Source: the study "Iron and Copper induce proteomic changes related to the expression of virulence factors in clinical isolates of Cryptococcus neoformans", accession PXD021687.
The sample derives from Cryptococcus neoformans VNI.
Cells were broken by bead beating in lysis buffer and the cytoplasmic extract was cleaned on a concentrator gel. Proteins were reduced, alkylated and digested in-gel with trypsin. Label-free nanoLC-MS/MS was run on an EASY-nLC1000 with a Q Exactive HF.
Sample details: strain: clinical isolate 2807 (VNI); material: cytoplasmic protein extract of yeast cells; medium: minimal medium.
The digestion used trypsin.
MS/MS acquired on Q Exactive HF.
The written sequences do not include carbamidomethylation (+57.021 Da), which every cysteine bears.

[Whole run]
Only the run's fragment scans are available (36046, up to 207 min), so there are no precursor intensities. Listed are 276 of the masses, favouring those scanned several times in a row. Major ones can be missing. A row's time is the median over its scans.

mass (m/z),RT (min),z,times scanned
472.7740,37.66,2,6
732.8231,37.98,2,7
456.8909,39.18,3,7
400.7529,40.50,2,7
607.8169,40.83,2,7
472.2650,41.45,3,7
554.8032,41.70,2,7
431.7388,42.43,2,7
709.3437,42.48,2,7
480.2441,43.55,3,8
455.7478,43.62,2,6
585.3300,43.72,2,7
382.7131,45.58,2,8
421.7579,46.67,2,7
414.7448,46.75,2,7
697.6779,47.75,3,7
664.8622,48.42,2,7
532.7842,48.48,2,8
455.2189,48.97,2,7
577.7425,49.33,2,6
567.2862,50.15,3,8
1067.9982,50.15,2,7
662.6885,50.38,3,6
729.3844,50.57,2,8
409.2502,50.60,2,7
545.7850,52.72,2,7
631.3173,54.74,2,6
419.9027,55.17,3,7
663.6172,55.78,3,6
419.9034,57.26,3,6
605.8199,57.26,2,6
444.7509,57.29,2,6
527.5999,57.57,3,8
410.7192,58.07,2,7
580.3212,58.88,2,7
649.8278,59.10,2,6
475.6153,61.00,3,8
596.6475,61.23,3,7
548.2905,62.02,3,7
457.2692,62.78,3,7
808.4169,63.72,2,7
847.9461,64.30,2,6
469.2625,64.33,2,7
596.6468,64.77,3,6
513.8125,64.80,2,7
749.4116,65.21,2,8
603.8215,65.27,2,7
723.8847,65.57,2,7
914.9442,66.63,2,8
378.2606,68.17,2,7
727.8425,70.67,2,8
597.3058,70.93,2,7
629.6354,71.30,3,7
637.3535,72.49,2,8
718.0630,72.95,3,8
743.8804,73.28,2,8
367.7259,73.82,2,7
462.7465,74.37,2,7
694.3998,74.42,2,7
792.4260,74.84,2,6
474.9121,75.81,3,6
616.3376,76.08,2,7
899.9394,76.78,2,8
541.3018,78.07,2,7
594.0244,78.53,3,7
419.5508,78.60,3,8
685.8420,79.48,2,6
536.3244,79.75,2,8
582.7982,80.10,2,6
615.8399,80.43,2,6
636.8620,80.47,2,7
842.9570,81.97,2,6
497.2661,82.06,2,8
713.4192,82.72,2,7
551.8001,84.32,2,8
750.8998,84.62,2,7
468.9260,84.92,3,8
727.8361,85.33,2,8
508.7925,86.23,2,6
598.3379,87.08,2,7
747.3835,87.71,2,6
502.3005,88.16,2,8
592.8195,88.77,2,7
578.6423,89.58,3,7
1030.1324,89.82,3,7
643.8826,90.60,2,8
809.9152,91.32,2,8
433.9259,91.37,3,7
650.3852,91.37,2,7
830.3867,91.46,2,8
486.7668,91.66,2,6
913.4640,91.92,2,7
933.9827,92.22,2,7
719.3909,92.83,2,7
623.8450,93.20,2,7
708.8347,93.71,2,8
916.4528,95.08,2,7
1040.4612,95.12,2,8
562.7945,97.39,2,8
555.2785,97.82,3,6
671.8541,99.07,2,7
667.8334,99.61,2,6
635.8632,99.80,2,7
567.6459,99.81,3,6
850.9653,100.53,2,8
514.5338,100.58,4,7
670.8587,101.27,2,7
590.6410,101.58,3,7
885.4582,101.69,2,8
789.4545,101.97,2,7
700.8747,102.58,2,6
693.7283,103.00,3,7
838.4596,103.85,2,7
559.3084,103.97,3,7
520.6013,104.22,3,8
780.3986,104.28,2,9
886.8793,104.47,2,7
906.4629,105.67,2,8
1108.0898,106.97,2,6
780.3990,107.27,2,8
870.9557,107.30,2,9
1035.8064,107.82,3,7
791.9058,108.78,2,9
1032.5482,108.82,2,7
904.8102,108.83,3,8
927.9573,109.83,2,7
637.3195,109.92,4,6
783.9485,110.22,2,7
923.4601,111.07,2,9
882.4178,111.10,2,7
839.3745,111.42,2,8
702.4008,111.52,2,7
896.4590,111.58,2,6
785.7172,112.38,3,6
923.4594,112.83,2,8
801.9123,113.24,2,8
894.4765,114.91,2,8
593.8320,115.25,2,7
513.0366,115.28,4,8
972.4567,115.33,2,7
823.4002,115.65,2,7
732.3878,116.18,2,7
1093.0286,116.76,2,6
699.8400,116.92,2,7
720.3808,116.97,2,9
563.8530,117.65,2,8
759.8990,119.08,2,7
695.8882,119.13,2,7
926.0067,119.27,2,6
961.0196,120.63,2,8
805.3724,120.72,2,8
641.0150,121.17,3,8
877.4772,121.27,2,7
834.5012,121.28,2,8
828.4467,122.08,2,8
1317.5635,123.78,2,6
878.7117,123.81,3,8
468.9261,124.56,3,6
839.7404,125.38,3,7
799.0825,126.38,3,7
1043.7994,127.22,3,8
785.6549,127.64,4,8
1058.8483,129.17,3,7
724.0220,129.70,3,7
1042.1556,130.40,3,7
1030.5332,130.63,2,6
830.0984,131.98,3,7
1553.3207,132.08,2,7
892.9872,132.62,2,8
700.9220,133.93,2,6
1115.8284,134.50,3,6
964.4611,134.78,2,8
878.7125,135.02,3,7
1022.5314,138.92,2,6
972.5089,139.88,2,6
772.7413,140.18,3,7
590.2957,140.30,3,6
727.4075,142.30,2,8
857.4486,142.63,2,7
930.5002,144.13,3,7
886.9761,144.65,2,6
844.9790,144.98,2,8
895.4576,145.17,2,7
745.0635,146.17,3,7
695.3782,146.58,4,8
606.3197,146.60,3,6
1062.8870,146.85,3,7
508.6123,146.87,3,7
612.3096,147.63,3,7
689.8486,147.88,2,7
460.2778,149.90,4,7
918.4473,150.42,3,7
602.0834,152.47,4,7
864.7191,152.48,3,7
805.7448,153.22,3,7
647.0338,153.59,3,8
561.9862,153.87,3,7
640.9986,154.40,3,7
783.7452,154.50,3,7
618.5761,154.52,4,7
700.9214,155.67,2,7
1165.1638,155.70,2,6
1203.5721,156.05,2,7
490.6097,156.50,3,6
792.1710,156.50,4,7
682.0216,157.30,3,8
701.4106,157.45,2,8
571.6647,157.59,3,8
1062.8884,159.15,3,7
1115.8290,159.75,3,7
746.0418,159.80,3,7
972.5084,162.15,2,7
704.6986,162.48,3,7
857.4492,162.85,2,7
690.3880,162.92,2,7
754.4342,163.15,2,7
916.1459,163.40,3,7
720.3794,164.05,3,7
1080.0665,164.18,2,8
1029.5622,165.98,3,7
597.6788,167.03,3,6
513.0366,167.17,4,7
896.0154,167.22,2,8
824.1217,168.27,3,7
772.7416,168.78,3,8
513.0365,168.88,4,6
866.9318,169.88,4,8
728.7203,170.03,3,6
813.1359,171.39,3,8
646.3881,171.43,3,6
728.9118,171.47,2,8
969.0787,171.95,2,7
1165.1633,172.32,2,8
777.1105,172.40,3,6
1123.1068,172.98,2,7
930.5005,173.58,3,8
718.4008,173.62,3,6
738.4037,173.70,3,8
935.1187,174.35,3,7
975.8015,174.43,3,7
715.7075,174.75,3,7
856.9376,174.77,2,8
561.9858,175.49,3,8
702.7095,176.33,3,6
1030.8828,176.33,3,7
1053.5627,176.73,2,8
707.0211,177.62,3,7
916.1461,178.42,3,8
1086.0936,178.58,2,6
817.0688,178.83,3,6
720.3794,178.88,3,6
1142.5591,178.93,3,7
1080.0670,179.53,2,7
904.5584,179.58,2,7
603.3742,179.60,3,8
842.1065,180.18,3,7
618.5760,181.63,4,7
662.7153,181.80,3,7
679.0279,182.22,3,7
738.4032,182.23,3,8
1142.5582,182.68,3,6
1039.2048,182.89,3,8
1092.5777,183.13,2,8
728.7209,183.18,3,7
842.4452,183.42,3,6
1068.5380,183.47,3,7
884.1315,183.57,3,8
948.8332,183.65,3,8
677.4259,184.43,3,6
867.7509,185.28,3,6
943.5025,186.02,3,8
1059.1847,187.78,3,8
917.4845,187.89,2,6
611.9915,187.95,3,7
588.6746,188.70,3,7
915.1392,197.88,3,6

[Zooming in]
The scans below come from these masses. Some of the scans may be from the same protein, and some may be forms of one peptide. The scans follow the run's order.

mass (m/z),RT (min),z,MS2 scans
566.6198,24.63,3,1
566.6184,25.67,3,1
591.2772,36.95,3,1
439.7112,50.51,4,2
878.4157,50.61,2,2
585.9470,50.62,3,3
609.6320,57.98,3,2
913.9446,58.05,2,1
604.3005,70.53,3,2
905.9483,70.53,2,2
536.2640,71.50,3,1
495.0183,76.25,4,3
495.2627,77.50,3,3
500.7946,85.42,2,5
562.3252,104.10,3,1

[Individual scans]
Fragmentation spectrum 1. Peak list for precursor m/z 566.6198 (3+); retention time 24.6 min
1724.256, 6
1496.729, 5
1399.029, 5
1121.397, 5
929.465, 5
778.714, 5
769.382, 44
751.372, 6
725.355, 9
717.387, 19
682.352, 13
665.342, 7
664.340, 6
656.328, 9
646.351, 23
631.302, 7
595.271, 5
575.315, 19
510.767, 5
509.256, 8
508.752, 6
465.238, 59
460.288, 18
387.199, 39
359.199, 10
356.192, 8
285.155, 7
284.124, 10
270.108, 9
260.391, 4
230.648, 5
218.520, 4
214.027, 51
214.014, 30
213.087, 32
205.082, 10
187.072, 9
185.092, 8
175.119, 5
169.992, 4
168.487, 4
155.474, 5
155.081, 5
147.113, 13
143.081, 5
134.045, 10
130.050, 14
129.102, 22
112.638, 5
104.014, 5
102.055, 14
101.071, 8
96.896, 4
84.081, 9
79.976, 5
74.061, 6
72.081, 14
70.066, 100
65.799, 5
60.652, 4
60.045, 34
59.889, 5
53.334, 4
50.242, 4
Top candidate: [+42.0106]-STRPPTSPDAADANKK, almost certain
Source protein: 2,3-bisphosphoglycerate-independent phosphoglycerate mutase (CNAG_06900, J9VL33)
Ions assigned: 70.066 Imm-P, 465.238 y9++, 769.382 b7, 387.199 b3, 60.045 Imm-S, 213.087 b2-H2O, 646.351 y6, 129.102 y1-H2O, 717.387 y7, 575.315 y5, 460.288 y4, 130.050 b1, 102.055 a1, 147.113 y1, 682.352 b6, 284.124 int. PDA, 359.199 y7++, 656.328 y13++, 84.081 Imm-K-NH3, 187.072 int. DA, 185.092 int. SP, 751.372 b7-H2O, 74.061 y1++, 664.340 b6-H2O, 508.752 y10++, 595.271 int. PPTSPD, 929.465 y9, 230.648 y4++, 143.081 int. AA

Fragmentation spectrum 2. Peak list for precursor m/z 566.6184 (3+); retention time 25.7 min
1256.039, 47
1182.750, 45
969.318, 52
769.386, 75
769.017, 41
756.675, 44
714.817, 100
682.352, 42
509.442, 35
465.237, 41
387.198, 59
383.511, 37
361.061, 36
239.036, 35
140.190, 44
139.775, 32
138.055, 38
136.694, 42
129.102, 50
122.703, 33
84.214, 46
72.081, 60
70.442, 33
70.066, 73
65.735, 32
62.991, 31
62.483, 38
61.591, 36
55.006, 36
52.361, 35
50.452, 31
Same precursor as scan 1. The peaks in common include that scan's b3, b6, b7 and y9++.
Top candidate: [+42.0106]-STRPPTSPDAADANKK, about even
Source protein: 2,3-bisphosphoglycerate-independent phosphoglycerate mutase (CNAG_06900, J9VL33), if the peptide is right
Ions assigned: 769.386 b7, 70.066 Imm-P, 387.198 b3, 129.102 y1-H2O, 682.352 b6, 465.237 y9++

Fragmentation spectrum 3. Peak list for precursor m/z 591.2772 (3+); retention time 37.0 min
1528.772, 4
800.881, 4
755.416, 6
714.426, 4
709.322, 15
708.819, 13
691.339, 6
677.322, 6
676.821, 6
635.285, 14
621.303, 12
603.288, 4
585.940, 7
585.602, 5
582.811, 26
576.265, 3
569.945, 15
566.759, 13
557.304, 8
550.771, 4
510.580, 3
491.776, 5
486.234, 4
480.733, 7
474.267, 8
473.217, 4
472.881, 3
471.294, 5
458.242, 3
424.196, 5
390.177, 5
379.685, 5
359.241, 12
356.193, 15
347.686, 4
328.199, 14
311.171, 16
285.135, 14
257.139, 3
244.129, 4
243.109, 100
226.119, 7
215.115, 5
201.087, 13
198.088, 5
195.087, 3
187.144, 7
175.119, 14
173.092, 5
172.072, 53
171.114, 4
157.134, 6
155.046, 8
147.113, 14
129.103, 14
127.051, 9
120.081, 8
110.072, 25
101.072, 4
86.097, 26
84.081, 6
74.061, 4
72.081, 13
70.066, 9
Top candidate: GNAIFHGDTTHM[+15.9949]DAIR, almost certain
Source protein: 2,3-bisphosphoglycerate-independent phosphoglycerate mutase (CNAG_06900, J9VL33)
Ions assigned: 243.109 b3, 172.072 b2, 86.097 Imm-L/I, 110.072 Imm-H, 356.193 b4, 569.945 parent-CH4SO+++, 709.322 y12++ 13C, 328.199 a4, 635.285 y11++, 175.119 y1, 285.135 int. FH, 708.819 y12++, 566.759 y10++, 359.241 y3, 621.303 y5, 557.304 y5-CH4SO, 474.267 y4, 120.081 Imm-F, 155.046 b2-NH3, 585.940 parent-NH3+++ 13C, 480.733 y8++, 677.322 y12-CH4SO++ 13C, 676.821 y12-CH4SO++, 215.115 a3, 585.602 parent-NH3+++, 379.685 y6++, 347.686 y6-CH4SO++, 486.234 b5-NH3, 603.288 y5-H2O, 74.061 Imm-T, 800.881 y14++, 576.265 b11++, 510.580 y13+++, 257.139 int. FH-CO, 195.087 int. HG

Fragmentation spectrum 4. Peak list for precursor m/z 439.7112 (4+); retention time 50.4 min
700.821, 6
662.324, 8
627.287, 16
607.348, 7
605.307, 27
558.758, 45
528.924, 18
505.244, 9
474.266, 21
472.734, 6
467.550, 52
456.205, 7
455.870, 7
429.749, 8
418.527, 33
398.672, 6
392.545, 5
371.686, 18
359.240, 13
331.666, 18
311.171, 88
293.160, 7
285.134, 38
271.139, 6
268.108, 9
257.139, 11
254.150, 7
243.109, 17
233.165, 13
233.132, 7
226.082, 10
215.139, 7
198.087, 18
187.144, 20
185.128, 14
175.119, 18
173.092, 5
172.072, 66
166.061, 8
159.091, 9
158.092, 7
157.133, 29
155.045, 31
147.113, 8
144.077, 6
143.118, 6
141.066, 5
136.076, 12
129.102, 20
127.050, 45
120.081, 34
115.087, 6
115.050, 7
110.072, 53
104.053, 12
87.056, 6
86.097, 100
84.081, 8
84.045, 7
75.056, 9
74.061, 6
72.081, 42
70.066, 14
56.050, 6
Relative to scan 3, the neutral mass is about 15.99 Da lighter. Recurring here: that scan's b2, b3, y1, y3 and y4. Shifted by that mass, divided by the ion's charge: that scan's y5 to 605.307, y6++ to 371.686, y8++ to 472.734, y10++ to 558.758, y11++ to 627.287.
Top candidate: GNAIFHGDTTHMDAIR, almost certain
Source protein: 2,3-bisphosphoglycerate-independent phosphoglycerate mutase (CNAG_06900, J9VL33)
Ions assigned: 86.097 Imm-L/I, 172.072 b2, 110.072 Imm-H, 467.550 y12+++, 558.758 y10++, 285.134 int. FH, 120.081 Imm-F, 418.527 y11+++, 155.045 b2-NH3, 157.133 int. AI-CO, 605.307 y5, 474.266 y4, 528.924 y14+++, 175.119 y1, 371.686 y6++, 243.109 b3, 627.287 y11++, 185.128 int. AI, 359.240 y3, 104.053 Imm-M, 257.139 int. FH-CO, 226.082 b3-NH3, 505.244 y13+++, 158.092 y1-NH3, 144.077 a2, 87.056 Imm-N, 700.821 y12++, 74.061 Imm-T, 472.734 y8++

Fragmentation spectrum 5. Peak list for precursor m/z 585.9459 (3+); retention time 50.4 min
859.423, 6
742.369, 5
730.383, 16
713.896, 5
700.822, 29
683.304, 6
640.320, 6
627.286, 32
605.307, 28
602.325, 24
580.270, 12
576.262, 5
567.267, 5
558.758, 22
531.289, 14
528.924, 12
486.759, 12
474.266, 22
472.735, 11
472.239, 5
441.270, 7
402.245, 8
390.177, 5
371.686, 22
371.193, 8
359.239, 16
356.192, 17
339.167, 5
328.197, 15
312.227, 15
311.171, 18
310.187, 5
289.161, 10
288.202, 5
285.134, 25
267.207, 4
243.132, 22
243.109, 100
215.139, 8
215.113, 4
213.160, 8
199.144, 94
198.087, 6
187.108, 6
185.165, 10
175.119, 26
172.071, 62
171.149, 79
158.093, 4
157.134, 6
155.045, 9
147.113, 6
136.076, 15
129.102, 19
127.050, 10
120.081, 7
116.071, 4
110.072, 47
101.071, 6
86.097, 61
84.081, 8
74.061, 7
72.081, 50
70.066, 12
Same neutral mass as scan 4, at another charge and at about the same time. The peaks in common include that scan's y4, y5, y6++, y8++, y10++, y11++, y12++ and y14+++.
Top candidate: GNAIFHGDTTHMDAIR, almost certain
Source protein: 2,3-bisphosphoglycerate-independent phosphoglycerate mutase (CNAG_06900, J9VL33)
Ions assigned: 243.109 b3, 172.071 b2, 86.097 Imm-L/I, 110.072 Imm-H, 627.286 y11++, 700.822 y12++, 605.307 y5, 175.119 y1, 285.134 int. FH, 558.758 y10++, 474.266 y4, 371.686 y6++, 356.192 b4, 359.239 y3, 328.197 a4, 580.270 parent-NH3+++, 528.924 y14+++, 472.735 y8++, 155.045 b2-NH3, 120.081 Imm-F, 74.061 Imm-T, 640.320 b6, 576.262 b11++, 742.369 y6, 288.202 y2, 339.167 b4-NH3, 158.093 y1-NH3, 215.113 a3
Likely co-fragmented peptide: VVLEQAEINR, charge 2, m/z 585.83; its peaks: 199.144 b2, 289.161 y2, 312.227 b3, 402.245 y3, 441.270 b4, 531.289 y4, 602.325 y5, 730.383 y6, 859.423 y7

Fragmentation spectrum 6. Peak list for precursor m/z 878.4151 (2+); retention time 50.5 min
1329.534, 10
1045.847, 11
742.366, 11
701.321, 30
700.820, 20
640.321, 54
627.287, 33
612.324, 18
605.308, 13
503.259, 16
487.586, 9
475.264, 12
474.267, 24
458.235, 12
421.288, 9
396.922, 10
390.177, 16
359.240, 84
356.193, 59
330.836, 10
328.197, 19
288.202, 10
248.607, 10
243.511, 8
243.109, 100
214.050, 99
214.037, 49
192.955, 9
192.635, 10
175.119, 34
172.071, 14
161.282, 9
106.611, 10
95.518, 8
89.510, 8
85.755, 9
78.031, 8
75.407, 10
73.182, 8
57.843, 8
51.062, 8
The same neutral mass as scan 4, at another charge and at about the same time. Recurring here: scan 4's b2, b3, y1, y3, y4, y5, y11++ and y12++.
Top candidate: GNAIFHGDTTHMDAIR, almost certain
Source protein: 2,3-bisphosphoglycerate-independent phosphoglycerate mutase (CNAG_06900, J9VL33)
Ions assigned: 243.109 b3, 359.240 y3, 356.193 b4, 640.321 b6, 175.119 y1, 627.287 y11++, 701.321 y12++ 13C, 474.267 y4, 700.820 y12++, 328.197 a4, 612.324 a6, 503.259 b5, 172.071 b2, 605.308 y5, 475.264 a5, 742.366 y6, 288.202 y2

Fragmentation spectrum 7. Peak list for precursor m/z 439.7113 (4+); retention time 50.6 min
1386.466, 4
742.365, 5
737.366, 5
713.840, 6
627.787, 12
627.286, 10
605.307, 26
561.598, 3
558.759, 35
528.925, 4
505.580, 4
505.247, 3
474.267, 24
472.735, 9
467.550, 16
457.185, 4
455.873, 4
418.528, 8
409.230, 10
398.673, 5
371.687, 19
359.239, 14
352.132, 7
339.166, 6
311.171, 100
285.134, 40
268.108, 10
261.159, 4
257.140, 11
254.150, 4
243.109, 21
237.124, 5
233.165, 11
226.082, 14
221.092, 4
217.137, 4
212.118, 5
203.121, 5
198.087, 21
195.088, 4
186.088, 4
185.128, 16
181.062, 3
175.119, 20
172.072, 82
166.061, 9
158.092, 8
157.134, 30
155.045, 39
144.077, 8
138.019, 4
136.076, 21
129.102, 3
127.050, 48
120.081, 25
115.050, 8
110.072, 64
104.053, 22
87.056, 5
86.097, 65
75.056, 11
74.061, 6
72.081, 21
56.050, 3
Same neutral mass as scan 5, in a different charge state and at about the same time. Shared peaks include that scan's y4, y5, y6, y6++, y8++, y10++, y11++ and y14+++.
Top candidate: GNAIFHGDTTHMDAIR, almost certain
Source protein: 2,3-bisphosphoglycerate-independent phosphoglycerate mutase (CNAG_06900, J9VL33)
Ions assigned: 172.072 b2, 86.097 Imm-L/I, 110.072 Imm-H, 285.134 int. FH, 155.045 b2-NH3, 558.759 y10++, 157.134 int. AI-CO, 605.307 y5, 120.081 Imm-F, 474.267 y4, 104.053 Imm-M, 243.109 b3, 175.119 y1, 371.687 y6++, 185.128 int. AI, 467.550 y12+++, 359.239 y3, 226.082 b3-NH3, 627.787 y11++ 13C, 257.140 int. FH-CO, 233.165 int. IF-CO, 627.286 y11++, 472.735 y8++, 158.092 y1-NH3, 418.528 y11+++, 144.077 a2, 74.061 Imm-T, 339.166 b4-NH3, 87.056 Imm-N, 742.365 y6, 195.088 int. HG, 261.159 int. IF, 528.925 y14+++, 186.088 int. NA, 457.185 int. FHGD, 505.580 y13+++ 13C, 505.247 y13+++

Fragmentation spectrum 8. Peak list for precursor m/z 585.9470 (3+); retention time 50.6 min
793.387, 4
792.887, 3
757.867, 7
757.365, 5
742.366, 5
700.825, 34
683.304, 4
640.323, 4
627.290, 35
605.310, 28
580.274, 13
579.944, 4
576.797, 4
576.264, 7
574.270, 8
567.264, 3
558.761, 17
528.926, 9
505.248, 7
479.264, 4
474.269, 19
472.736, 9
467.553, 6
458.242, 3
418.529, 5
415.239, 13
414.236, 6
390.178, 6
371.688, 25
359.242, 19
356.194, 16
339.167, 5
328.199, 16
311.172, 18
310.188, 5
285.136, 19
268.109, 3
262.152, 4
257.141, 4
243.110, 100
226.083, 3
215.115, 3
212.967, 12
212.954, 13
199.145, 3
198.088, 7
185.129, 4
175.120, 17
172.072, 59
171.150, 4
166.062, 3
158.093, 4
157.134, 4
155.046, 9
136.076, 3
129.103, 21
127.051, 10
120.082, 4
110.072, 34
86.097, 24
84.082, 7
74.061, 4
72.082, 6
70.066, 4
Same neutral mass as scan 7, in a different charge state and at about the same time. Recurring here: that scan's y5, y6, y6++, y8++, y10++, y11++, y13+++ and y14+++.
Top candidate: GNAIFHGDTTHMDAIR, almost certain
Source protein: 2,3-bisphosphoglycerate-independent phosphoglycerate mutase (CNAG_06900, J9VL33)
Ions assigned: 243.110 b3, 172.072 b2, 627.290 y11++, 700.825 y12++, 110.072 Imm-H, 605.310 y5, 371.688 y6++, 86.097 Imm-L/I, 285.136 int. FH, 474.269 y4, 359.242 y3, 175.120 y1, 558.761 y10++, 356.194 b4, 328.199 a4, 580.274 parent-NH3+++, 472.736 y8++, 155.046 b2-NH3, 528.926 y14+++, 505.248 y13+++, 576.264 b11++, 757.867 y13++ 13C, 757.365 y13++, 742.366 y6, 339.167 b4-NH3, 579.944 parent-H2O+++, 120.082 Imm-F, 257.141 int. FH-CO, 74.061 Imm-T, 793.387 y14++ 13C, 157.134 int. AI-CO, 158.093 y1-NH3, 185.129 int. AI, 640.323 b6, 215.115 a3, 567.264 b11-H2O++, 792.887 y14++, 226.083 b3-NH3

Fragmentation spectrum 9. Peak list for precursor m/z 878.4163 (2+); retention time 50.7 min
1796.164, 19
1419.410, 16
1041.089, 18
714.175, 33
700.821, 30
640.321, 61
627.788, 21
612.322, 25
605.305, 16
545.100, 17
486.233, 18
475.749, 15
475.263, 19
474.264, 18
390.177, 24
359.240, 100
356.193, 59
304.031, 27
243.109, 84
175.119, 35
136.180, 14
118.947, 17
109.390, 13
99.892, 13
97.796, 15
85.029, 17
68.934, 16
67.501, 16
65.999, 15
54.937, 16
Same neutral mass as scan 8, in a different charge state and at about the same time. Shared peaks include that scan's b3, b4, b6, y1, y3, y4, y5 and y12++.
Top candidate: GNAIFHGDTTHMDAIR, highly likely
Source protein: 2,3-bisphosphoglycerate-independent phosphoglycerate mutase (CNAG_06900, J9VL33)
Ions assigned: 359.240 y3, 243.109 b3, 640.321 b6, 356.193 b4, 175.119 y1, 700.821 y12++, 612.322 a6, 486.233 b5-NH3, 474.264 y4, 605.305 y5

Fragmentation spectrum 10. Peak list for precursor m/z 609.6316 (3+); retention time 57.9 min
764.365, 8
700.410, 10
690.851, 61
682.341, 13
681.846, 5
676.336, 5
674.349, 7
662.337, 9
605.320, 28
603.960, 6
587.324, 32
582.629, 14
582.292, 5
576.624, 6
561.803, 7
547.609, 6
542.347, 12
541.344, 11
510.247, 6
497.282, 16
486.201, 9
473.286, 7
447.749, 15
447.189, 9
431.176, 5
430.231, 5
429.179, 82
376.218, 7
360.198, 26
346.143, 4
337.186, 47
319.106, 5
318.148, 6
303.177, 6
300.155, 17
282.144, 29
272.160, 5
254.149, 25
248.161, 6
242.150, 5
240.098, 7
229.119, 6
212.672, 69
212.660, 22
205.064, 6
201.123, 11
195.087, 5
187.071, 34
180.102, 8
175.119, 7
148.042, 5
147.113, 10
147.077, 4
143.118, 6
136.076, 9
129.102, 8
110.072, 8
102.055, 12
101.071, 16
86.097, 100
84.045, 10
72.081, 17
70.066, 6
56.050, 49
Top candidate: EGLM[+15.9949]GNSEVGHLNIGAGR, almost certain
Source protein: 2,3-bisphosphoglycerate-independent phosphoglycerate mutase (CNAG_06900, J9VL33)
Ions assigned: 86.097 Imm-L/I, 429.179 b4-H2O, 690.851 y14++, 187.071 b2, 587.324 y6, 282.144 b3-H2O, 605.320 y12++, 360.198 y4, 72.081 Imm-V, 300.155 b3, 497.282 y10++, 447.749 y9++, 682.341 y14-NH3++, 102.055 a1, 201.123 int. EV-CO, 84.045 Imm-E-H2O, 700.410 y7, 486.201 b5-H2O, 447.189 b4, 662.337 y13++, 110.072 Imm-H, 764.365 y15++, 561.803 y11++, 473.286 y5, 175.119 y1, 603.960 parent-NH3+++, 229.119 int. EV, 205.064 int. M[+15.9949]G, 303.177 y3, 547.609 y16+++, 318.148 int. GLM[+15.9949], 272.160 a3, 681.846 y14-H2O++, 195.087 int. GH, 242.150 int. IGA, 319.106 int. M[+15.9949]GN

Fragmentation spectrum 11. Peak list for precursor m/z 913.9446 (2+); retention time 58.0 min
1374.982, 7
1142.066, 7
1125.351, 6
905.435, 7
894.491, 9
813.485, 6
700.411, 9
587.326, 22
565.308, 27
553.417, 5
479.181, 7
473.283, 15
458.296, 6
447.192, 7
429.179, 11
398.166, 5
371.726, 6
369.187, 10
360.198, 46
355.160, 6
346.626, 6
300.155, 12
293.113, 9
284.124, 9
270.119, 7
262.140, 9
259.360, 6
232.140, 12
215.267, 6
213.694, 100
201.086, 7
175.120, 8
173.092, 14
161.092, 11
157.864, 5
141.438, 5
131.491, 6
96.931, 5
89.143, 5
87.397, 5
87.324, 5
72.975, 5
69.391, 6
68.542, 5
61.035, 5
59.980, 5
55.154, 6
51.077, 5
The same neutral mass as scan 10, at another charge and at about the same time. Shared peaks include that scan's b3, b4, y1, y4, y5, y6 and y7.
Top candidate: EGLM[+15.9949]GNSEVGHLNIGAGR, almost certain
Source protein: 2,3-bisphosphoglycerate-independent phosphoglycerate mutase (CNAG_06900, J9VL33)
Ions assigned: 360.198 y4, 587.326 y6, 473.283 y5, 300.155 b3, 232.140 y2, 429.179 b4-H2O, 700.411 y7, 894.491 y9, 175.120 y1, 447.192 b4, 905.435 parent-NH3++

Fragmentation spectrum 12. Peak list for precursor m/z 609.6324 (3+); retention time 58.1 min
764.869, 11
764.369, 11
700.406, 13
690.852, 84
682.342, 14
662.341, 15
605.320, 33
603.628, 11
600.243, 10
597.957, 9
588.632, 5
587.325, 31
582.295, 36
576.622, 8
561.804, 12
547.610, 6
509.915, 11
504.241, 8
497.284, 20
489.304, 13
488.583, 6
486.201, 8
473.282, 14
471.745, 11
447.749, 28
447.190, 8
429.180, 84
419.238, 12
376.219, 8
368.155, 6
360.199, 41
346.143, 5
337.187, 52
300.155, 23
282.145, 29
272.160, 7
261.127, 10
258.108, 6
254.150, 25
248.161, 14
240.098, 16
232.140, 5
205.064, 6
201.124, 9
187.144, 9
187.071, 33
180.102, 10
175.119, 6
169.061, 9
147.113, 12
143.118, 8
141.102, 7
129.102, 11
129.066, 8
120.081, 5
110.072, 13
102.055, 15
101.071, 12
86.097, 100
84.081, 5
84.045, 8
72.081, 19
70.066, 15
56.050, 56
The same neutral mass as scan 11, in a different charge state and at about the same time. The peaks in common include that scan's b3, b4, y1, y2, y4, y5, y6 and y7.
Top candidate: EGLM[+15.9949]GNSEVGHLNIGAGR, almost certain
Source protein: 2,3-bisphosphoglycerate-independent phosphoglycerate mutase (CNAG_06900, J9VL33)
Ions assigned: 86.097 Imm-L/I, 690.852 y14++, 429.180 b4-H2O, 360.199 y4, 187.071 b2, 605.320 y12++, 587.325 y6, 282.145 b3-H2O, 447.749 y9++, 300.155 b3, 497.284 y10++, 72.081 Imm-V, 662.341 y13++, 102.055 a1, 682.342 y14-NH3++, 473.282 y5, 110.072 Imm-H, 700.406 y7, 561.804 y11++, 101.071 int. GA-CO, 419.238 y8++, 764.869 y15++ 13C, 603.628 parent-H2O+++, 764.369 y15++, 509.915 y15+++, 600.243 b6-H2O, 261.127 int. LM[+15.9949], 169.061 b2-H2O, 84.045 Imm-E-H2O, 447.190 b4, 129.066 int. GA, 486.201 b5-H2O, 272.160 a3, 205.064 int. M[+15.9949]G, 175.119 y1, 547.610 y16+++, 232.140 y2

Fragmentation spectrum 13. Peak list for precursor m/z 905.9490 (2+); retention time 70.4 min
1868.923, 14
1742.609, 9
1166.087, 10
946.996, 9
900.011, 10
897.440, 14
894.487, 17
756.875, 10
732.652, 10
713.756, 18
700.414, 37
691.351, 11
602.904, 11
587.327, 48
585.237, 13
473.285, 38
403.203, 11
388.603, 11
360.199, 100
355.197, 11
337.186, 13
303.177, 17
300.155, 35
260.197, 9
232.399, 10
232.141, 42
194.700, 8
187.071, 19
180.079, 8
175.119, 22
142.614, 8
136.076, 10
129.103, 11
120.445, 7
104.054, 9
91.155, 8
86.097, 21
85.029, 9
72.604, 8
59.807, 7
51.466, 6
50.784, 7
Relative to scan 10, this peptide measures about 15.99 Da lighter. Recurring here: scan 10's b2, b3, y1, y3, y4, y5, y6 and y7.
Top candidate: EGLMGNSEVGHLNIGAGR, almost certain
Source protein: 2,3-bisphosphoglycerate-independent phosphoglycerate mutase (CNAG_06900, J9VL33)
Ions assigned: 360.199 y4, 587.327 y6, 232.141 y2, 473.285 y5, 700.414 y7, 300.155 b3, 175.119 y1, 86.097 Imm-L/I, 187.071 b2, 303.177 y3, 894.487 y9, 897.440 parent-NH3++, 585.237 b6-NH3, 104.054 Imm-M

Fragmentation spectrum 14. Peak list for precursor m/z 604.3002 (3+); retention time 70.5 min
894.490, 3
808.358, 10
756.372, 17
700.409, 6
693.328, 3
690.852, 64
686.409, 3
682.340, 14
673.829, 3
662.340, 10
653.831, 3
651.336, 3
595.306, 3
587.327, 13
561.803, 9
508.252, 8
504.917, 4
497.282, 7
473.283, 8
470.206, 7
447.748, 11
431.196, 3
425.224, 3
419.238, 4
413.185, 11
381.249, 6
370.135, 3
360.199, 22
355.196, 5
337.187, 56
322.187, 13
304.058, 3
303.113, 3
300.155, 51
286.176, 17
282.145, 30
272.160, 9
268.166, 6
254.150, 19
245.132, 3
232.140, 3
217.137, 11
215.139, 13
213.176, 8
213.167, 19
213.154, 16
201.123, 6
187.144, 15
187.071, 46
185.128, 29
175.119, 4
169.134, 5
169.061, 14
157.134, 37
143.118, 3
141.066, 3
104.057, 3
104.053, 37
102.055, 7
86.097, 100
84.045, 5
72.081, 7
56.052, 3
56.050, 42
The same neutral mass as scan 13, in a different charge state and at about the same time. Recurring here: that scan's b3, y1, y2, y4, y5, y6, y7 and y9.
Top candidate: EGLMGNSEVGHLNIGAGR, almost certain
Source protein: 2,3-bisphosphoglycerate-independent phosphoglycerate mutase (CNAG_06900, J9VL33)
Ions assigned: 86.097 Imm-L/I, 690.852 y14++, 300.155 b3, 187.071 b2, 104.053 Imm-M, 282.145 b3-H2O, 360.199 y4, 756.372 y15++, 169.061 b2-H2O, 682.340 y14-NH3++, 587.327 y6, 447.748 y9++, 217.137 int. LM-CO, 413.185 b4-H2O, 662.340 y13++, 561.803 y11++, 272.160 a3, 473.283 y5, 102.055 a1, 497.282 y10++, 470.206 b5-H2O, 72.081 Imm-V, 700.409 y7, 84.045 Imm-E-H2O, 419.238 y8++, 175.119 y1, 303.113 int. MGN, 431.196 b4, 894.490 y9, 232.140 y2, 245.132 int. LM, 653.831 y13-NH3++
Likely co-fragmented peptide: AITIDNAADFR, charge 2, m/z 603.81; its peaks: 185.128 b2, 286.176 b3, 322.187 y2, 508.252 y4, 693.328 y6, 808.358 y7

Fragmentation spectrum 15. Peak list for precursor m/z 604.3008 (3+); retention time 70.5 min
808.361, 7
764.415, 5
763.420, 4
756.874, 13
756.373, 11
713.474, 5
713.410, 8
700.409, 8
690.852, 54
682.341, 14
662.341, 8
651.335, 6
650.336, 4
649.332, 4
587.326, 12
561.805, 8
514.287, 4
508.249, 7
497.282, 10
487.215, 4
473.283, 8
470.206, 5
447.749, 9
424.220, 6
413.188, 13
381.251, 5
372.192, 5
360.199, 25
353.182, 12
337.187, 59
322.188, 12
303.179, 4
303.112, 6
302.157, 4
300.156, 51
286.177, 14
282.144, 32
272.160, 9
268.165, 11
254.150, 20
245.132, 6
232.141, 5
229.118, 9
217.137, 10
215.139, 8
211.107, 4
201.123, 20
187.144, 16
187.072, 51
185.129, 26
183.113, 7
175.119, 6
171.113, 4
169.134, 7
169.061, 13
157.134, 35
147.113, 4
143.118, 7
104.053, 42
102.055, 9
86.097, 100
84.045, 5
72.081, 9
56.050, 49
Same precursor as scan 14 and at about the same time. The peaks in common include scan 14's y6, y7, y9++, y10++, y11++, y13++, y14++ and y15++.
Top candidate: EGLMGNSEVGHLNIGAGR, almost certain
Source protein: 2,3-bisphosphoglycerate-independent phosphoglycerate mutase (CNAG_06900, J9VL33)
Ions assigned: 86.097 Imm-L/I, 690.852 y14++, 300.156 b3, 187.072 b2, 104.053 Imm-M, 282.144 b3-H2O, 360.199 y4, 201.123 int. EV-CO, 682.341 y14-NH3++, 756.874 y15++ 13C, 169.061 b2-H2O, 413.188 b4-H2O, 587.326 y6, 756.373 y15++, 217.137 int. LM-CO, 497.282 y10++, 447.749 y9++, 72.081 Imm-V, 229.118 int. EV, 102.055 a1, 272.160 a3, 700.409 y7, 473.283 y5, 662.341 y13++, 561.805 y11++, 143.118 int. GL-CO, 245.132 int. LM, 175.119 y1, 303.112 int. MGN, 232.141 y2, 84.045 Imm-E-H2O, 470.206 b5-H2O, 303.179 y3, 171.113 int. GL, 211.107 int. EV-H2O
Likely co-fragmented peptide: AITIDNAADFR, charge 2, m/z 603.81; its peaks: 185.129 b2, 286.177 b3, 322.188 y2, 508.249 y4, 514.287 b5, 808.361 y7

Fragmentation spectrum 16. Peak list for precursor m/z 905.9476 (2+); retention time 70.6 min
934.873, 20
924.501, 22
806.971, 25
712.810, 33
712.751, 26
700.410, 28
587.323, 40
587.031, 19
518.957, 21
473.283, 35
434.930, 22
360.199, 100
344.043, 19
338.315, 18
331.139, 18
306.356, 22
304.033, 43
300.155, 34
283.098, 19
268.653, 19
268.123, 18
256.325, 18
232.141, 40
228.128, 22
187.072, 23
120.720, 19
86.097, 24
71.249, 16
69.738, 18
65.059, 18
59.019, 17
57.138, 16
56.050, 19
The same neutral mass as scan 15, at another charge and at about the same time. Shared peaks include scan 15's b2, b3, y2, y4, y5, y6 and y7.
Top candidate: EGLMGNSEVGHLNIGAGR, highly likely
Source protein: 2,3-bisphosphoglycerate-independent phosphoglycerate mutase (CNAG_06900, J9VL33)
Ions assigned: 360.199 y4, 587.323 y6, 232.141 y2, 473.283 y5, 300.155 b3, 700.410 y7, 86.097 Imm-L/I, 187.072 b2

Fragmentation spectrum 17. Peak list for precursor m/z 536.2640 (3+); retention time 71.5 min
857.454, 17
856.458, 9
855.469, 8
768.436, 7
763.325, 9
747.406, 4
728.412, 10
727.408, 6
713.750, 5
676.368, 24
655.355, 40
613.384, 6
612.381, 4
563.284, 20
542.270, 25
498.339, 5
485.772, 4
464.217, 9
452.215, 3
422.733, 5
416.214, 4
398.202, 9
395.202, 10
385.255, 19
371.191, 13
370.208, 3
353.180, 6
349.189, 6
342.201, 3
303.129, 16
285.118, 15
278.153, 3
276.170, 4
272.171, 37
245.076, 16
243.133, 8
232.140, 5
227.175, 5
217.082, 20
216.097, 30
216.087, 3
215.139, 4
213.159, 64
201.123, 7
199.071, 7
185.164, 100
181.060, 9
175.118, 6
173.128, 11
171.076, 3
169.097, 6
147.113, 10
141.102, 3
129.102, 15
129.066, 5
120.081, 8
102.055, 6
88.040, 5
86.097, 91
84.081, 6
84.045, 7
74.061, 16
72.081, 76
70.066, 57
Top candidate: DEFKDQPAIVDAMK, almost certain
Source protein: 2,3-bisphosphoglycerate-independent phosphoglycerate mutase (CNAG_06900, J9VL33)
Ions assigned: 86.097 Imm-L/I, 72.081 Imm-V, 70.066 Imm-P, 676.368 y6, 217.082 a2, 563.284 y5, 74.061 y1++, 245.076 b2, 129.102 y1-H2O, 147.113 y1, 763.325 b6, 464.217 y4, 120.081 Imm-F, 84.045 Imm-E-H2O, 84.081 Imm-K-NH3, 102.055 Imm-E, 349.189 y3, 88.040 a1, 422.733 y8++, 747.406 y7, 278.153 y2
Likely co-fragmented peptide: VLEDNLLPR, charge 2, m/z 534.81; its peaks: 175.118 y1, 213.159 b2, 272.171 y2, 342.201 b3, 385.255 y3, 498.339 y4, 612.381 y5, 727.408 y6

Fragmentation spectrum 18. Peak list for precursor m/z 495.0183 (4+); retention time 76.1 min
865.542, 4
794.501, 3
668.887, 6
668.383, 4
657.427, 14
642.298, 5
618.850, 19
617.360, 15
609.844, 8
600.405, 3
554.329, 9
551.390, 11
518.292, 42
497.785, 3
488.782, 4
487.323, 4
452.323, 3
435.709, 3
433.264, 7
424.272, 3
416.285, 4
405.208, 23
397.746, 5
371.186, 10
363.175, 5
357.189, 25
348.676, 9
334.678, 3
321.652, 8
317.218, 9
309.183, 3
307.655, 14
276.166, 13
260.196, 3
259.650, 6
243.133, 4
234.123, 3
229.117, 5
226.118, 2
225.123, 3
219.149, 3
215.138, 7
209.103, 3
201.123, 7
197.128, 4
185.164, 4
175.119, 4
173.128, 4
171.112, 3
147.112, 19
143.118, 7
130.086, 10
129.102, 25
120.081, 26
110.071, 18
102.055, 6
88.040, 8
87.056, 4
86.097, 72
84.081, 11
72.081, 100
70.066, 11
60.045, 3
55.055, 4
Top candidate: DKHNFVELEAHGLAVGLK, almost certain
Source protein: 2,3-bisphosphoglycerate-independent phosphoglycerate mutase (CNAG_06900, J9VL33)
Ions assigned: 72.081 Imm-V, 86.097 Imm-L/I, 120.081 Imm-F, 129.102 y1-H2O, 147.112 y1, 618.850 y12++, 110.071 Imm-H, 657.427 y7, 84.081 Imm-K-NH3, 371.186 b6++, 130.086 y1-NH3, 554.329 y11++, 317.218 y3, 321.652 b5++, 88.040 a1, 609.844 y12-H2O++, 215.138 int. EL-CO, 201.123 int. VE-CO, 143.118 int. GL-CO, 433.264 y9++, 102.055 Imm-E, 668.887 y13++ 13C, 363.175 b3-H2O, 229.117 int. VE, 642.298 b5, 397.746 y8++, 668.383 y13++, 243.133 int. EL, 488.782 y10-H2O++, 87.056 Imm-N, 416.285 y4, 487.323 y5, 497.785 y10++, 171.112 int. GL, 435.709 b7++, 225.123 int. EL-H2O, 600.405 y6, 260.196 y2, 209.103 int. AH, 226.118 b2-H2O
Likely co-fragmented peptide: KPLIVVGSAVLETR, charge 3, m/z 494.64; its peaks: 175.119 y1, 276.166 y2, 405.208 y3, 452.323 b4, 518.292 y4, 551.390 b5, 617.360 y5, 865.542 b9

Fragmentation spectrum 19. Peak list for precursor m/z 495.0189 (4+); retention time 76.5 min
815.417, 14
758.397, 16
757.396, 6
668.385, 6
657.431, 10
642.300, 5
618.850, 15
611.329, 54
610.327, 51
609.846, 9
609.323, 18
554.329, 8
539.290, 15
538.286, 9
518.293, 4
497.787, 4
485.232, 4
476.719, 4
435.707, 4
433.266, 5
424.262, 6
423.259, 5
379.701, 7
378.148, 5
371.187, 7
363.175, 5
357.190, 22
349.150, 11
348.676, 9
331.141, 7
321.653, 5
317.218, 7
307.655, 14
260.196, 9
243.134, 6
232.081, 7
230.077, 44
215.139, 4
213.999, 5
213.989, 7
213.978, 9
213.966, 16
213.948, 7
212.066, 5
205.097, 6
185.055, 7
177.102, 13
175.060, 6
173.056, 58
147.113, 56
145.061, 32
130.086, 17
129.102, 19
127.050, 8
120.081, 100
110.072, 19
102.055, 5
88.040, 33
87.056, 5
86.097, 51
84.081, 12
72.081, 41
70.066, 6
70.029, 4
Same precursor as scan 18 and at about the same time. Shared peaks include scan 18's y2, y3, y7, y9++, y10++, y11++, y12++ and y13++.
Top candidate: DKHNFVELEAHGLAVGLK, almost certain
Source protein: 2,3-bisphosphoglycerate-independent phosphoglycerate mutase (CNAG_06900, J9VL33)
Ions assigned: 120.081 Imm-F, 147.113 y1, 86.097 Imm-L/I, 72.081 Imm-V, 88.040 a1, 110.072 Imm-H, 129.102 y1-H2O, 130.086 y1-NH3, 618.850 y12++, 84.081 Imm-K-NH3, 657.431 y7, 260.196 y2, 609.846 y12-H2O++, 554.329 y11++, 317.218 y3, 371.187 b6++, 668.385 y13++, 243.134 int. EL, 102.055 Imm-E, 321.653 b5++, 363.175 b3-H2O, 433.266 y9++, 642.300 b5, 87.056 Imm-N, 497.787 y10++, 435.707 b7++, 215.139 int. EL-CO

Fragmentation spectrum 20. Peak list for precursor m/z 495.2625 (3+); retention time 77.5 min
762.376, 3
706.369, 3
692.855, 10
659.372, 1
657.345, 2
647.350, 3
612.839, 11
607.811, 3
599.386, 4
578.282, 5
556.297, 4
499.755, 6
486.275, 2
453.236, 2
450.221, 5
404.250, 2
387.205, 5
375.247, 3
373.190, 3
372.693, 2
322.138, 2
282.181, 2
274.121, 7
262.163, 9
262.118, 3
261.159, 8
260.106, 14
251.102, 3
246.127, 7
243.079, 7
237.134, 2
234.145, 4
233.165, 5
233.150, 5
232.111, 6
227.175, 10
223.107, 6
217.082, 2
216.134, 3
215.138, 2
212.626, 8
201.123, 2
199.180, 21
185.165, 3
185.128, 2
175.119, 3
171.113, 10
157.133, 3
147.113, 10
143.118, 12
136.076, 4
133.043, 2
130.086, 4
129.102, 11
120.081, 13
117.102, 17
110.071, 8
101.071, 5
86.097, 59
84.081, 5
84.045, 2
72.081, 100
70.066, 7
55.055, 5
Top candidate: VCLIVHDGWGLSK, almost certain
Source protein: 2,3-bisphosphoglycerate-independent phosphoglycerate mutase (CNAG_06900, J9VL33)
Ions assigned: 72.081 Imm-V, 86.097 Imm-L/I, 199.180 int. LI-CO, 260.106 b2, 143.118 int. GL-CO, 612.839 y11++, 129.102 y1-H2O, 227.175 int. LI, 171.113 int. GL, 692.855 y12++, 147.113 y1, 110.071 Imm-H, 246.127 int. CL-CO, 274.121 int. CL, 499.755 y9++, 232.111 a2, 450.221 y8++, 387.205 int. CLI, 84.081 Imm-K-NH3, 556.297 y10++, 234.145 y2, 130.086 y1-NH3, 216.134 y2-H2O, 647.350 y6, 762.376 y7, 373.190 b3, 404.250 y4, 201.123 int. LS, 237.134 int. VH, 486.275 b4, 133.043 Imm-C(cam)

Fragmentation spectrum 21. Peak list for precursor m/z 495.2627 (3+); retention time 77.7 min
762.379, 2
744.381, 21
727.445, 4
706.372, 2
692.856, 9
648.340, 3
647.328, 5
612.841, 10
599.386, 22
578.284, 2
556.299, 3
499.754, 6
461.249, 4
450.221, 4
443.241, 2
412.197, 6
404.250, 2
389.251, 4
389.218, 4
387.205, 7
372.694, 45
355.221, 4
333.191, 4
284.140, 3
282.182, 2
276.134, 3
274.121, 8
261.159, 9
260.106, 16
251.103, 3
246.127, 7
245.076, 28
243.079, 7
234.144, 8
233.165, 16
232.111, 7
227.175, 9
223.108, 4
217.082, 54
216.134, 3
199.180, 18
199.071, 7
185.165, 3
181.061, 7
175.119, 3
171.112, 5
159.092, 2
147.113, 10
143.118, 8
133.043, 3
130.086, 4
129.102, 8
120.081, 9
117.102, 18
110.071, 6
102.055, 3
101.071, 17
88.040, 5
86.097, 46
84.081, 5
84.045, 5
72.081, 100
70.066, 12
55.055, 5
Same precursor as scan 20 and at about the same time. The peaks in common include that scan's y2, y4, y7, y8++, y9++, y10++, y11++ and y12++.
Top candidate: VCLIVHDGWGLSK, almost certain
Source protein: 2,3-bisphosphoglycerate-independent phosphoglycerate mutase (CNAG_06900, J9VL33)
Ions assigned: 72.081 Imm-V, 86.097 Imm-L/I, 199.180 int. LI-CO, 260.106 b2, 612.841 y11++, 147.113 y1, 227.175 int. LI, 692.856 y12++, 143.118 int. GL-CO, 234.144 y2, 274.121 int. CL, 129.102 y1-H2O, 232.111 a2, 246.127 int. CL-CO, 387.205 int. CLI, 110.071 Imm-H, 499.754 y9++, 84.081 Imm-K-NH3, 88.040 Imm-D, 171.112 int. GL, 130.086 y1-NH3, 450.221 y8++, 556.299 y10++, 133.043 Imm-C(cam), 216.134 y2-H2O, 762.379 y7, 159.092 Imm-W, 404.250 y4

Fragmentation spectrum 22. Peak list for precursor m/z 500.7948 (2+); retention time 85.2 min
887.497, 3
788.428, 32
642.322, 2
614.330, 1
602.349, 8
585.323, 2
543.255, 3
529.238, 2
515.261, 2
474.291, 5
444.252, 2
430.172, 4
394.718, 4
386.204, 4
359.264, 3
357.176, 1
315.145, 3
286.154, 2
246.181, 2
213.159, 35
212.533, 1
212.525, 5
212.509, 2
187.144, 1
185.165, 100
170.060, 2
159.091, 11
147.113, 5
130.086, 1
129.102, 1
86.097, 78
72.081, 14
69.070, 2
Top candidate: IVWQDIVK, almost certain
Source protein: 2,3-bisphosphoglycerate-independent phosphoglycerate mutase (CNAG_06900, J9VL33)
Ions assigned: 185.165 a2, 86.097 Imm-L/I, 213.159 b2, 788.428 y6, 72.081 Imm-V, 159.091 Imm-W, 602.349 y5, 147.113 y1, 474.291 y4, 386.204 y6-NH3++, 430.172 int. WQD, 394.718 y6++, 315.145 int. WQ, 543.255 int. WQDI, 359.264 y3, 887.497 y7, 246.181 y2, 642.322 b5, 585.323 y5-NH3, 286.154 int. VW, 529.238 int. VWQD, 444.252 y7++, 130.086 y1-NH3, 129.102 y1-H2O, 614.330 a5, 357.176 int. QDI

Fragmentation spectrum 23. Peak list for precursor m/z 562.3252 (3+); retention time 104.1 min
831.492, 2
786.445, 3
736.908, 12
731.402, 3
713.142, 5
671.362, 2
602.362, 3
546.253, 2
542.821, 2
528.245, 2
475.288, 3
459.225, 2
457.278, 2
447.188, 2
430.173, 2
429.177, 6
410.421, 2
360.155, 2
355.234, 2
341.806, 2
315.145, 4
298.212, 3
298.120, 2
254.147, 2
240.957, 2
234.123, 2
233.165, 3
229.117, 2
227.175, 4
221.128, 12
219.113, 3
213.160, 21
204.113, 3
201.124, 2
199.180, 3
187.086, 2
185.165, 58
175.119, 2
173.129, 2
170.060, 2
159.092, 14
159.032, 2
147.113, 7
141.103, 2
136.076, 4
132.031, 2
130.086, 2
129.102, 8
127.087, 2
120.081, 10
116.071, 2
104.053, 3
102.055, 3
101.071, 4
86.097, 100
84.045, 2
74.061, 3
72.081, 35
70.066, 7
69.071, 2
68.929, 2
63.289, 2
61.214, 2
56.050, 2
Relative to scan 22, this peptide measures about 684.38 Da heavier. Recurring here: scan 22's b2 and y1. Shifted by that mass, divided by the ion's charge: that scan's y6++ to 736.908 (y12++ here), y7++ to 786.445 (y13++ here).
Top candidate: IVWQDIVKIDQSIK, about even
Source protein: 2,3-bisphosphoglycerate-independent phosphoglycerate mutase (CNAG_06900, J9VL33), if the peptide is right
Ions assigned: 86.097 Imm-L/I, 185.165 a2, 72.081 Imm-V, 213.160 b2, 159.092 Imm-W, 736.908 y12++, 129.102 y1-H2O, 147.113 y1, 101.071 Imm-Q, 315.145 int. WQ, 475.288 y4, 786.445 y13++, 74.061 y1++, 430.173 int. WQD, 130.086 y1-NH3, 84.045 Imm-Q-NH3, 201.124 int. SI, 229.117 int. DI, 831.492 y7, 457.278 y4-H2O, 173.129 int. SI-CO

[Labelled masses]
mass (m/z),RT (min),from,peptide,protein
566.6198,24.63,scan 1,[+42.0106]-STRPPTSPDAADANKK,"2,3-bisphosphoglycerate-independent phosphoglycerate mutase (J9VL33)"
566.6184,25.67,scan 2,[+42.0106]-STRPPTSPDAADANKK (uncertain),"2,3-bisphosphoglycerate-independent phosphoglycerate mutase (J9VL33), if the peptide is right"
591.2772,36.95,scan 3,GNAIFHGDTTHM[+15.9949]DAIR,"2,3-bisphosphoglycerate-independent phosphoglycerate mutase (J9VL33)"
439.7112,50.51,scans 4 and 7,GNAIFHGDTTHMDAIR,"2,3-bisphosphoglycerate-independent phosphoglycerate mutase (J9VL33)"
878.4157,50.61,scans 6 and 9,GNAIFHGDTTHMDAIR,"2,3-bisphosphoglycerate-independent phosphoglycerate mutase (J9VL33)"
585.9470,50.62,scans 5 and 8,GNAIFHGDTTHMDAIR,"2,3-bisphosphoglycerate-independent phosphoglycerate mutase (J9VL33)"
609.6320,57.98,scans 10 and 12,EGLM[+15.9949]GNSEVGHLNIGAGR,"2,3-bisphosphoglycerate-independent phosphoglycerate mutase (J9VL33)"
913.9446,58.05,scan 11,EGLM[+15.9949]GNSEVGHLNIGAGR,"2,3-bisphosphoglycerate-independent phosphoglycerate mutase (J9VL33)"
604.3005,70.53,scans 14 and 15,EGLMGNSEVGHLNIGAGR,"2,3-bisphosphoglycerate-independent phosphoglycerate mutase (J9VL33)"
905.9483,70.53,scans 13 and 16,EGLMGNSEVGHLNIGAGR,"2,3-bisphosphoglycerate-independent phosphoglycerate mutase (J9VL33)"
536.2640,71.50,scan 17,DEFKDQPAIVDAMK,"2,3-bisphosphoglycerate-independent phosphoglycerate mutase (J9VL33)"
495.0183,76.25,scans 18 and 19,DKHNFVELEAHGLAVGLK,"2,3-bisphosphoglycerate-independent phosphoglycerate mutase (J9VL33)"
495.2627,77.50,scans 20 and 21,VCLIVHDGWGLSK,"2,3-bisphosphoglycerate-independent phosphoglycerate mutase (J9VL33)"
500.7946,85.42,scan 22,IVWQDIVK,"2,3-bisphosphoglycerate-independent phosphoglycerate mutase (J9VL33)"
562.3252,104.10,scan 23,IVWQDIVKIDQSIK (uncertain),"2,3-bisphosphoglycerate-independent phosphoglycerate mutase (J9VL33), if the peptide is right"

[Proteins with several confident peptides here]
- Scans 1, 3, 4, 5, 6, 7, 8, 9, 10, 11, 12, 13, 14, 15, 16, 17, 18, 19, 20, 21 and 22: 7 peptides of 2,3-bisphosphoglycerate-independent phosphoglycerate mutase (CNAG_06900, J9VL33). These scans cover residues 2-17, 27-39, 43-102 and 110-123 of its 532 residues. Scans 2 and 23 may belong here too.